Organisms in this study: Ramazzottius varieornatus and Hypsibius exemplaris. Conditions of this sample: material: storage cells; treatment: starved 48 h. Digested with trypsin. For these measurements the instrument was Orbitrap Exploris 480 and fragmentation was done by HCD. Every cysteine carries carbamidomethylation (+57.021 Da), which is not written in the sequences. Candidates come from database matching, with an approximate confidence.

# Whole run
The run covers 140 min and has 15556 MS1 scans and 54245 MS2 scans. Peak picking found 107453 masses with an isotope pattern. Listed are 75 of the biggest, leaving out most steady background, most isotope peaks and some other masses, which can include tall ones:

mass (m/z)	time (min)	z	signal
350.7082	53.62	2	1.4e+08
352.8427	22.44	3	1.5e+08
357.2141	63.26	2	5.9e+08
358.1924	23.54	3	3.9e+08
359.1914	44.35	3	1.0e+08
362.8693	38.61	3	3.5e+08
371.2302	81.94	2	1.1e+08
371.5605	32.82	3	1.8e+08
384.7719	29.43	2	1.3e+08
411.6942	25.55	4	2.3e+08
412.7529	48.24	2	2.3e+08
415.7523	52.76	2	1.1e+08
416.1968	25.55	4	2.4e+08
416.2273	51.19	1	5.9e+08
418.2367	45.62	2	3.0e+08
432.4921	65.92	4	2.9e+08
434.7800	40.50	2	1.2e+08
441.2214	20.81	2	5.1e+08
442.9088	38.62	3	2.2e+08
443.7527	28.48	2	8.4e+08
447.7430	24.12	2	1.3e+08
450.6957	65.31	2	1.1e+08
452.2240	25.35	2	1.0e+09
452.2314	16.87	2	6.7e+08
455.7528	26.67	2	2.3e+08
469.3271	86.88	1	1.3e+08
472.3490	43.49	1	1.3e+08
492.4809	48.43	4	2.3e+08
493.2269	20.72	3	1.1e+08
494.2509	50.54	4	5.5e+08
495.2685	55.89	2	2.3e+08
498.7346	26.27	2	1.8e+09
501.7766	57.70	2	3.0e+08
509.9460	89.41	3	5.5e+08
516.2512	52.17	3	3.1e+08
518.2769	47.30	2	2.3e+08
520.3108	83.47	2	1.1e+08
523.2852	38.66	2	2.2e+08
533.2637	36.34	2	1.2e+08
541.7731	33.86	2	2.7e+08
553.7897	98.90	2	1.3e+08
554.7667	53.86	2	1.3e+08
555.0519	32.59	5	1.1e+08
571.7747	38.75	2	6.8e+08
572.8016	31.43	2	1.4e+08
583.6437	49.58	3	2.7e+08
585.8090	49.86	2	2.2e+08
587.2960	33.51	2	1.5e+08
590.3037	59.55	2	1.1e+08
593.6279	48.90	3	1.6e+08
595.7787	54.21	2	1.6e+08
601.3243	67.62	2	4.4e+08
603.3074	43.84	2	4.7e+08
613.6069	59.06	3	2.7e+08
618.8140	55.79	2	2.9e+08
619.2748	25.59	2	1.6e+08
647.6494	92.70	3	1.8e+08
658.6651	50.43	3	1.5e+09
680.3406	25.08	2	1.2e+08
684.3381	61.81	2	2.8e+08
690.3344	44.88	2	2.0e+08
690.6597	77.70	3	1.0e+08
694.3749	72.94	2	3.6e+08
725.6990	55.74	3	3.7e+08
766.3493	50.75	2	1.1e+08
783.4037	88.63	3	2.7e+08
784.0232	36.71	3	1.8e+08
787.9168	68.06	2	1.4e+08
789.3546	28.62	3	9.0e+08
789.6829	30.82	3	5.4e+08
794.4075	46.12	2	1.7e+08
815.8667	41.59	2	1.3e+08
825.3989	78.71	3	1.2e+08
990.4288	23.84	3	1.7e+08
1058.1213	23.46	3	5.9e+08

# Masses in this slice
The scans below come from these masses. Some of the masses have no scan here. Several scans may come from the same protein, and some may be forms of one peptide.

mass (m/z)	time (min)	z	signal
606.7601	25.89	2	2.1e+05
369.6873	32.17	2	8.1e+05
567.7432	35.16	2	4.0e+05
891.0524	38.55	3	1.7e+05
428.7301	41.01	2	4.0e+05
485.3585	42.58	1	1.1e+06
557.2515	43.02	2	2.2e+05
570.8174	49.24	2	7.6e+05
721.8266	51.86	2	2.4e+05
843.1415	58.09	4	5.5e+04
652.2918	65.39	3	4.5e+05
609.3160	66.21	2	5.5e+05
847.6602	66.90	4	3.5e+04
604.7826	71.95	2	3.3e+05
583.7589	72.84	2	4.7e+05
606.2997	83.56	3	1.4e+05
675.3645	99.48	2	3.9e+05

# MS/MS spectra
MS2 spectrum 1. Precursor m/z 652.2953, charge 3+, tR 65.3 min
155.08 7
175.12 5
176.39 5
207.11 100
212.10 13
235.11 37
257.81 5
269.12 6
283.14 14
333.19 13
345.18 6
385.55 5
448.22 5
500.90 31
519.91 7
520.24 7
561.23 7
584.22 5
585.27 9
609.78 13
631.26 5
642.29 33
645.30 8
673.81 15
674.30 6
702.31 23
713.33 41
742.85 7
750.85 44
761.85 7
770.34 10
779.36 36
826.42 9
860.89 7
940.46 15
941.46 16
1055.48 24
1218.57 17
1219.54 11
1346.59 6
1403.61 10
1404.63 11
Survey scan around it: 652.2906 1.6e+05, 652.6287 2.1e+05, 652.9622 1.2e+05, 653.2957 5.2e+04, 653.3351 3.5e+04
Putative peptide: SFYGPGGAYDNLAGHDASR
Posterior probability: 0.99
Peaks accounted for: y1 175.12, y3 333.19, y4 448.22, y5 585.27, y6 642.29, y7 713.33, y8 826.42, y9 940.46, y10 1055.48, y11 1218.57, y11^2 609.78, y12^2 645.30, y13 1346.59, y13^2 673.81, y14 1403.61, y14^2 702.31, y15^2 750.85, y16^2 779.36, y16^3 519.91, y17^2 860.89, b2 235.11, y16-H2O^2 770.34, a2 207.11, internal GP 155.08, internal GPG 212.10, internal PGGA 283.14, internal PGGAYD 561.23, y16^3 iso1 520.24, y9 iso1 941.46

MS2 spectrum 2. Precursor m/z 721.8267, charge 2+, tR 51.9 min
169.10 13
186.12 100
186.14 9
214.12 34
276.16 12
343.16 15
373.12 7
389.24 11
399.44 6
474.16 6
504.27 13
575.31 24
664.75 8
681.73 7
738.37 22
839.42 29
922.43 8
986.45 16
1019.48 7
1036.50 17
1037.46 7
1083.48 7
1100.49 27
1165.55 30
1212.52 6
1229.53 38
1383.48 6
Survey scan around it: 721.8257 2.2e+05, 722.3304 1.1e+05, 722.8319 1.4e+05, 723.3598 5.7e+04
Putative peptide: NVENM(ox)TYADIEK
Posterior probability: 0.99
Peaks accounted for: y2 276.16, y3 389.24, y4 504.27, y5 575.31, y6 738.37, y7 839.42, y8 986.45, y9 1100.49, y10 1229.53, b2 214.12, b3 343.16, y9-CH4SO 1036.50, y9-NH3 1083.48, y10-CH4SO 1165.55, y10-NH3 1212.52, a2 186.12

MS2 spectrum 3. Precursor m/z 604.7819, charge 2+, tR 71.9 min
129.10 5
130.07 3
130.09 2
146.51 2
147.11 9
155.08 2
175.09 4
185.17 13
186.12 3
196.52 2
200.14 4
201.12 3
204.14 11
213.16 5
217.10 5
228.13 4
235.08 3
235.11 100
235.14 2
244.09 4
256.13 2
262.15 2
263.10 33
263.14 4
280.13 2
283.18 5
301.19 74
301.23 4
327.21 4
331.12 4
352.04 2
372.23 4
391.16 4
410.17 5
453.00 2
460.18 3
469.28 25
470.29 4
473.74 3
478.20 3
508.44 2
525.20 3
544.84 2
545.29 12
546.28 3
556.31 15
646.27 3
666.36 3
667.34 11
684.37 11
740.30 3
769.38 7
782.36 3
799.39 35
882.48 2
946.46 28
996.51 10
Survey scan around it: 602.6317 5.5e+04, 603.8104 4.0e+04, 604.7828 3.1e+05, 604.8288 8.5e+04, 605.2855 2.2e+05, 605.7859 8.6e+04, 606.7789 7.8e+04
Putative peptide: DFFDQSPAPGK
Posterior probability: 0.99
Peaks accounted for: y1 147.11, y2 204.14, y3 301.19, y4 372.23, y5 469.28, y5^2 235.14, y6 556.31, y7 684.37, y8 799.39, y9 946.46, y9^2 473.74, b2 263.10, b3 410.17, b4 525.20, b6 740.30, y1-H2O 129.10, y1-NH3 130.09, y2-H2O 186.12, y3-H2O 283.18, y7-H2O 666.36, y7-NH3 667.34, y8-NH3 782.36, a2 235.11, internal PG 155.08, internal DQ 244.09, internal SPA 256.13, internal DQS 331.12, internal FDQ 391.16

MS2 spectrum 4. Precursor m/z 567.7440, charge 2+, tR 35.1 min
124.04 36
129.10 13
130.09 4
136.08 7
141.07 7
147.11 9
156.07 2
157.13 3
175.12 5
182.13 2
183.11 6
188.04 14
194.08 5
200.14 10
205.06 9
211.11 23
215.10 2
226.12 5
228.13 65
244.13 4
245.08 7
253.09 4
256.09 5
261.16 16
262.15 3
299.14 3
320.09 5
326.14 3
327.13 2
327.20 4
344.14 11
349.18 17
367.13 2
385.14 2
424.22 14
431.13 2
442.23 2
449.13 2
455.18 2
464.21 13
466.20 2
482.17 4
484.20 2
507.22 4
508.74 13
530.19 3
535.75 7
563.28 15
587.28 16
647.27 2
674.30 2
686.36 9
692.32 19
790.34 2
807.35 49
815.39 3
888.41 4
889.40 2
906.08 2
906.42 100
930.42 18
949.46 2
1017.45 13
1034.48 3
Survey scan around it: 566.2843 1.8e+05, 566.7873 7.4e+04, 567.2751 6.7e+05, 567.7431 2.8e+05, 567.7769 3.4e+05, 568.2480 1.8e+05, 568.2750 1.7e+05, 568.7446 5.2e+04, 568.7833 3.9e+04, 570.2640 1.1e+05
Putative peptide: GM(ox)DEVYYNK
Posterior probability: 0.99
Peaks accounted for: y1 147.11, y2 261.16, y3 424.22, y4 587.28, y5 686.36, y6 815.39, y7 930.42, b2 205.06, b3 320.09, b4 449.13, y1-H2O 129.10, y1-NH3 130.09, y2-NH3 244.13, b2-CH4SO 141.07, b3-CH4SO 256.09, b4-H2O 431.13, b5-CH4SO 484.20, b5-H2O 530.19, b6-CH4SO 647.27, prec-CH4SO^2 535.75, immonium Y 136.08
Apparently also in the isolation window: VQVDEVDSSR, 2+, precursor 567.28. Ions: y1 175.12, b2 228.13, y2 262.15, b3 327.20, y3 349.18, b4 442.23, y4 464.21, y5 563.28, y6 692.32, y7 807.35, y8 906.42, y9 1034.48

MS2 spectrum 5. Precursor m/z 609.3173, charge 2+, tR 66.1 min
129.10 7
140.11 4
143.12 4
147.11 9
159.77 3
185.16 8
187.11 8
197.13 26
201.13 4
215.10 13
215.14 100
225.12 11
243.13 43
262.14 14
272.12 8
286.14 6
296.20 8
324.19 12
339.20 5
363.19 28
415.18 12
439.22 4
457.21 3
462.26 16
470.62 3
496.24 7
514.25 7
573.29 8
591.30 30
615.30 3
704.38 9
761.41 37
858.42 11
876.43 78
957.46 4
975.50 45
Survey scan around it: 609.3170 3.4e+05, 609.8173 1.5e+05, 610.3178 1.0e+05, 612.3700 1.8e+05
Putative peptide: ELVDGIEVTDK
Posterior probability: 0.99
Peaks accounted for: y1 147.11, y2 262.14, y3 363.19, y4 462.26, y5 591.30, y6 704.38, y7 761.41, y8 876.43, y9 975.50, b2 243.13, b5 514.25, y1-H2O 129.10, y5-H2O 573.29, y8-H2O 858.42, b2-H2O 225.12, b3-H2O 324.19, b4-H2O 439.22, b5-H2O 496.24, a2 215.14, internal VD-CO 187.11, internal VT 201.13, internal VD 215.10, internal VDG 272.12, internal DGI 286.14, internal DGIE 415.18

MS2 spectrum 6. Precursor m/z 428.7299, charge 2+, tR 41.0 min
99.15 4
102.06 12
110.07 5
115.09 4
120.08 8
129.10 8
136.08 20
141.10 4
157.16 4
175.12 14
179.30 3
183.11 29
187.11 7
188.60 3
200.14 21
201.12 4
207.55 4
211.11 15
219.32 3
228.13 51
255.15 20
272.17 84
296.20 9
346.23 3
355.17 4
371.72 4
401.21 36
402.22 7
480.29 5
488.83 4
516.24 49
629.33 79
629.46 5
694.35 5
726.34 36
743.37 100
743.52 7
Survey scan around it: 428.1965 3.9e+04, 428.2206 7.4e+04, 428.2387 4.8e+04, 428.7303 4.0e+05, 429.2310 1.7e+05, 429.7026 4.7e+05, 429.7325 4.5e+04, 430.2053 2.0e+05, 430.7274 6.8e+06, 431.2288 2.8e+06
Putative peptide: INIDEPR
Posterior probability: 0.99
Peaks accounted for: y1 175.12, y2 272.17, y3 401.21, y4 516.24, y5 629.33, y6 743.37, b2 228.13, y2-NH3 255.15, y6-NH3 726.34, b2-NH3 211.11, a2 200.14, immonium E 102.06

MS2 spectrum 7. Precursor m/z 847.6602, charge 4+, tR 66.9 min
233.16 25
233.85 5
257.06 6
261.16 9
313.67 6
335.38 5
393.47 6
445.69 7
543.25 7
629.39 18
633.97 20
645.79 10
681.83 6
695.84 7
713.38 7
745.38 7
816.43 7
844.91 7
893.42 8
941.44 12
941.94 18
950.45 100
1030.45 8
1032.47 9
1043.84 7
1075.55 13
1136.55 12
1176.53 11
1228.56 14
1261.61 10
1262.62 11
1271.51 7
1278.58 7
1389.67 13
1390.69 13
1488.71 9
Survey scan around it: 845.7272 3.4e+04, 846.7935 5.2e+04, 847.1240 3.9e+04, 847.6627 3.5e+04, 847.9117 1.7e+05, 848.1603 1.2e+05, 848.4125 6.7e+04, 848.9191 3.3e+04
Putative peptide: IFGEDDVKQEEVVPNGGANGAGETSEEPLSGKK
Posterior probability: 0.90
Peaks accounted for: y6 629.39, y10 1075.55, y12 1261.61, y18^2 844.91, y20^2 950.45, y20^3 633.97, b2 261.16, b11^2 645.79, b12 1389.67, b13 1488.71, y19-NH3^2 893.42, y20-H2O^2 941.44, y20-NH3^2 941.94, a2 233.16, y12 iso1 1262.62

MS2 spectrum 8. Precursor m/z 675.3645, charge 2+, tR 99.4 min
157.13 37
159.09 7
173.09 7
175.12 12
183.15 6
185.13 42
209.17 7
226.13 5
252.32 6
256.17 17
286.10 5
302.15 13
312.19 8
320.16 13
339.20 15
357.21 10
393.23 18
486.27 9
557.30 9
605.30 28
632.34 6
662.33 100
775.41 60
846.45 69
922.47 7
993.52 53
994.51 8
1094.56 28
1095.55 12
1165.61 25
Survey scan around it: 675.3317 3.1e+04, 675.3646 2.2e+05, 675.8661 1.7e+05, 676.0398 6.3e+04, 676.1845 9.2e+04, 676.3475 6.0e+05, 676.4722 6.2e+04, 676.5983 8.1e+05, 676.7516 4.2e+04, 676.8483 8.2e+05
Putative peptide: ALATFALGPDAFR
Posterior probability: 0.99
Peaks accounted for: y1 175.12, y3 393.23, y5 605.30, y6 662.33, y7 775.41, y8 846.45, y9 993.52, y10 1094.56, y11 1165.61, b2 185.13, b3 256.17, b4 357.21, b4-H2O 339.20, b5-H2O 486.27, b6-H2O 557.30, a2 157.13, internal AT 173.09, internal ATF-H2O 302.15, internal ATF 320.16

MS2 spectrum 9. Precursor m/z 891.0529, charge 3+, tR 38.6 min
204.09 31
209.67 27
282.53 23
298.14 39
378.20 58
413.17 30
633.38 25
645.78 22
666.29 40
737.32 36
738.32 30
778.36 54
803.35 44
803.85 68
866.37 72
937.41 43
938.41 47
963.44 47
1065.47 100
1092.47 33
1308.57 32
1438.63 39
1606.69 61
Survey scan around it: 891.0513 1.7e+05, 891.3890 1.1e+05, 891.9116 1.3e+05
Putative peptide: HAQAEEAEAQPAEDTENAGDVESSGK as its M+1 isotope
Posterior probability: 0.90
Peaks accounted for: y4 378.20, y8 778.36, y10 963.44, y11 1092.47, y13 1308.57, y16^2 803.35, b6 666.29, b7 737.32, b8 866.37, b9 937.41, b10 1065.47, y13-H2O^2 645.78, internal PAE 298.14, internal PAED 413.17, y16^2 iso1 803.85

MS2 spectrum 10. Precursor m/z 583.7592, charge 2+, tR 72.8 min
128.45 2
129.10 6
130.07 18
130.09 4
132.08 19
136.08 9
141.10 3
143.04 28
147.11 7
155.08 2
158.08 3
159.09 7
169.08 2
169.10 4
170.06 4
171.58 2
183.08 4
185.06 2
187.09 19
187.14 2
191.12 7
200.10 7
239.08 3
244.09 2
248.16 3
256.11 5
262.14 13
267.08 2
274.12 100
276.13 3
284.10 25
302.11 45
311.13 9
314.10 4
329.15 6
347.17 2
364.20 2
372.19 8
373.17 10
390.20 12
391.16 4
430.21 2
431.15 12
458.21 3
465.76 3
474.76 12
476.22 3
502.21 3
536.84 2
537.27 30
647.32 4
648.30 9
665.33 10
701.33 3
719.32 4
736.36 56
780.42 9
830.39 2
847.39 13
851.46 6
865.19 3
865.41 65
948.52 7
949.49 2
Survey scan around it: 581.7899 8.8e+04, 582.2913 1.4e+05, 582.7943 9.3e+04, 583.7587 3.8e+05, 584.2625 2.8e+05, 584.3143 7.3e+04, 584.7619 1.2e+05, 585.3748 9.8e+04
Putative peptide: DWEAQFQDK
Posterior probability: 0.99
Peaks accounted for: y1 147.11, y2 262.14, y3 390.20, y4 537.27, y5 665.33, y6 736.36, y7 865.41, b2 302.11, b3 431.15, y1-H2O 129.10, y1-NH3 130.09, y3-H2O 372.19, y3-NH3 373.17, y5-H2O 647.32, y5-NH3 648.30, y7-H2O 847.39, b2-H2O 284.10, a2 274.12, internal AQ 200.10, internal QD 244.09, internal QF 276.13, internal EAQ-H2O 311.13, internal EAQ 329.15, internal AQF 347.17, internal FQD 391.16, immonium W 159.09

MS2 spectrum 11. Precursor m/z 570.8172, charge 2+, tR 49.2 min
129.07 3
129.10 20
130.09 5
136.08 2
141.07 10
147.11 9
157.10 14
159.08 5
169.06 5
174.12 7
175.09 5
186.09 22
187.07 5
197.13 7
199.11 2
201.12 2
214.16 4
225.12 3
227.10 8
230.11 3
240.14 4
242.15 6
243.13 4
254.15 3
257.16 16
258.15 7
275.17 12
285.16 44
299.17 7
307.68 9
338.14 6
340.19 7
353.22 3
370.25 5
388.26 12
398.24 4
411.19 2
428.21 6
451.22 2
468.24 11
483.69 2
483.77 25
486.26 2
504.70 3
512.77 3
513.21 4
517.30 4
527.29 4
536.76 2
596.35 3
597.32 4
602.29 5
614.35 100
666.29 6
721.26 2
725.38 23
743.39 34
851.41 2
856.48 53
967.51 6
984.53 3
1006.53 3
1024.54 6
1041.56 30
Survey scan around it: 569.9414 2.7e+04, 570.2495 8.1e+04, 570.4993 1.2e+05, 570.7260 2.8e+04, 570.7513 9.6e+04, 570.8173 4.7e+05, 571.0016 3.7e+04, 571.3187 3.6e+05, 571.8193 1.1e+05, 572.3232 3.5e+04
Putative peptide: VGQLEPELQK
Posterior probability: 0.99
Peaks accounted for: y1 147.11, y2 275.17, y3 388.26, y4 517.30, y5 614.35, y5^2 307.68, y6 743.39, y7 856.48, y8 984.53, y9 1041.56, b2 157.10, b3 285.16, b4 398.24, b5 527.29, y1-NH3 130.09, y2-NH3 258.15, y3-H2O 370.25, y5-H2O 596.35, y5-NH3 597.32, y6-H2O 725.38, y8-NH3 967.51, y8-H2O^2 483.77, y9-NH3 1024.54, y9-NH3^2 512.77, a2 129.10, a3 257.16, internal GQ 186.09, internal EP-CO 199.11, internal QL-CO 214.16, internal LE-H2O 225.12, internal EP 227.10, internal QL 242.15, internal LE 243.13, internal GQL 299.17, internal LEP 340.19, internal GQLE 428.21, internal QLEP 468.24

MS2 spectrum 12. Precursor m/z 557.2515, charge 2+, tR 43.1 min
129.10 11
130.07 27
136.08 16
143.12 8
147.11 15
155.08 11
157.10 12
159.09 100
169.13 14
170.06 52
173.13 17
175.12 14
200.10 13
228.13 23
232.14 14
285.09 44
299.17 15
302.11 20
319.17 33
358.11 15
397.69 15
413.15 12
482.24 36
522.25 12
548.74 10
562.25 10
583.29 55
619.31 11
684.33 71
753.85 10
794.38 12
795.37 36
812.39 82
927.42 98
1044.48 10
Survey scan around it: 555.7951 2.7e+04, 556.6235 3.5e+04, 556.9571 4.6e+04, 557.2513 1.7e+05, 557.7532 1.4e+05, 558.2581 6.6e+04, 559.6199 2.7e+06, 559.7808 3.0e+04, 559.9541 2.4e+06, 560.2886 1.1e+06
Putative peptide: WDQTTYSGR
Posterior probability: 0.99
Peaks accounted for: y1 175.12, y2 232.14, y3 319.17, y4 482.24, y5 583.29, y6 684.33, y7 812.39, y8 927.42, b2 302.11, y7-H2O 794.38, y7-NH3 795.37, y7-H2O^2 397.69, b3-NH3 413.15, prec-NH3^2 548.74, immonium Y 136.08, immonium W 159.09

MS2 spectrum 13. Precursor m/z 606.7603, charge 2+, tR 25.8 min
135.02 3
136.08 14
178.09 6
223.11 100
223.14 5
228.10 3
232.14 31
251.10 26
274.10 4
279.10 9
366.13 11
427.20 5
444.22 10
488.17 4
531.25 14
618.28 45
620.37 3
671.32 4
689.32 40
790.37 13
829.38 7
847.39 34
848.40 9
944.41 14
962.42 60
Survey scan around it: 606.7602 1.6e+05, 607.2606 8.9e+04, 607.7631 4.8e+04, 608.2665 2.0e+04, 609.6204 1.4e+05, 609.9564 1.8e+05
Putative peptide: SYDGTASSPDGR
Posterior probability: 0.99
Peaks accounted for: y2 232.14, y4 444.22, y5 531.25, y6 618.28, y7 689.32, y8 790.37, y9 847.39, y10 962.42, b2 251.10, b3 366.13, y4-NH3 427.20, y7-H2O 671.32, y9-H2O 829.38, y10-H2O 944.41, a2 223.11, internal DGT 274.10, internal YD 279.10, immonium Y 136.08

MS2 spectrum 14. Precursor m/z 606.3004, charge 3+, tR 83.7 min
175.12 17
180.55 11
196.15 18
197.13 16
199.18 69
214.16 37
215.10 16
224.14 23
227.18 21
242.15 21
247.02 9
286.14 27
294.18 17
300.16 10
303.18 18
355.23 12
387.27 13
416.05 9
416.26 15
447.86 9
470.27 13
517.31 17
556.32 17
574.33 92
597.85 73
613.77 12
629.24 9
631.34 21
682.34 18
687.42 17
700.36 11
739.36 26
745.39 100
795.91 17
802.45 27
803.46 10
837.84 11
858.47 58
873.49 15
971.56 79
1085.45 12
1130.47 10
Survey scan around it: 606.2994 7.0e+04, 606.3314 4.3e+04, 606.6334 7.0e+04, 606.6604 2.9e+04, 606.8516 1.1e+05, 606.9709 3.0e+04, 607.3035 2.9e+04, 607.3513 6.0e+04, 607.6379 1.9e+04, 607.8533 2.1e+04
Putative peptide: VDALAETEDADLGTLQR
Posterior probability: 0.99
Peaks accounted for: y1 175.12, y2 303.18, y3 416.26, y4 517.31, y5 574.33, y6 687.42, y7 802.45, y8 873.49, b2 215.10, b3 286.14, b5 470.27, b7 700.36, b11 1130.47, y5-H2O 556.32, b7-H2O 682.34, internal DAL 300.16

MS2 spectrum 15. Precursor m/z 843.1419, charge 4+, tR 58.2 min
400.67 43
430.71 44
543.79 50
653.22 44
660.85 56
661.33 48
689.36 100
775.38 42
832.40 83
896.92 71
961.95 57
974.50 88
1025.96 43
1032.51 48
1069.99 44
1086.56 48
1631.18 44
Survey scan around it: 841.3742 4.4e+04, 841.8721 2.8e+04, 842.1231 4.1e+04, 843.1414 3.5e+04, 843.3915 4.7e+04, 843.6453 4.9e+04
Putative peptide: LLRPGEAPHDYAIDDEEESSNGPSTGTSTPAR
Posterior probability: 0.60
Peaks accounted for: y7 689.36, y10 974.50, b10 1086.56, b10^2 543.79, b12^2 660.85, b15^2 832.40, b16^2 896.92, b18^2 1025.96, y9-NH3^2 430.71

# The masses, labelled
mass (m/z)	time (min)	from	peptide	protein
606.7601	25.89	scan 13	SYDGTASSPDGR	Cytochrome b5 heme-binding domain-containing protein (A0A1D1VHB0)
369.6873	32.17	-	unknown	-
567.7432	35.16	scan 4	GM(ox)DEVYYNK	Sidoreflexin (A0A1D1UJW1)
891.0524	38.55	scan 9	HAQAEEAEAQPAEDTENAGDVESSGK as its M+1 isotope	Nucleolar protein 58 (A0A1D1V691)
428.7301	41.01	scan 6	INIDEPR	Sidoreflexin (A0A1D1UJW1)
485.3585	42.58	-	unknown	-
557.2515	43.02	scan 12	WDQTTYSGR	Sidoreflexin (A0A1D1UJW1)
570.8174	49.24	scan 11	VGQLEPELQK	Sidoreflexin (A0A1D1UJW1)
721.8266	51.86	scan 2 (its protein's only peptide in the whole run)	NVENM(ox)TYADIEK	Dihydrolipoyllysine-residue succinyltransferase component of 2-oxoglutarate dehydrogenase complex, mitochondrial (A0A1W0W9P6) (rests on one peptide)
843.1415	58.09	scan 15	LLRPGEAPHDYAIDDEEESSNGPSTGTSTPAR (uncertain)	Cytochrome b5 heme-binding domain-containing protein (A0A1D1VHB0), if the peptide is right
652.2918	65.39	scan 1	SFYGPGGAYDNLAGHDASR	Cytochrome b5 heme-binding domain-containing protein (A0A1D1VHB0)
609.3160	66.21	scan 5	ELVDGIEVTDK	Sidoreflexin (A0A1D1UJW1)
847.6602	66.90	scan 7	IFGEDDVKQEEVVPNGGANGAGETSEEPLSGKK	Nucleolar protein 58 (A0A1D1V691)
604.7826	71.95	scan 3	DFFDQSPAPGK	Nucleolar protein 58 (A0A1D1V691)
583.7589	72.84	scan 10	DWEAQFQDK	Cytochrome b5 heme-binding domain-containing protein (A0A1D1VHB0)
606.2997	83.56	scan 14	VDALAETEDADLGTLQR	Nucleolar protein 58 (A0A1D1V691)
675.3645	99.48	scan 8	ALATFALGPDAFR	Cytochrome b5 heme-binding domain-containing protein (A0A1D1VHB0)

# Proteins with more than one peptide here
- Scans 1, 8, 10 and 13: 4 peptides of Cytochrome b5 heme-binding domain-containing protein (RvY_11777-1, A0A1D1VHB0). These scans cover residues 93-104, 121-152 and 171-179 of its 234 residues. Scan 15 may belong here too.
- Scans 3, 7, 9 and 14: 4 peptides of Nucleolar protein 58 (RvY_07170-1, A0A1D1V691). These scans cover residues 373-389, 444-454, 458-490 and 496-521 of its 534 residues.
- Scans 4, 5, 6, 11 and 12: 5 peptides of Sidoreflexin (RvY_00690, A0A1D1UJW1). These scans cover residues 26-41, 218-228, 314-323 and 329-337 of its 339 residues.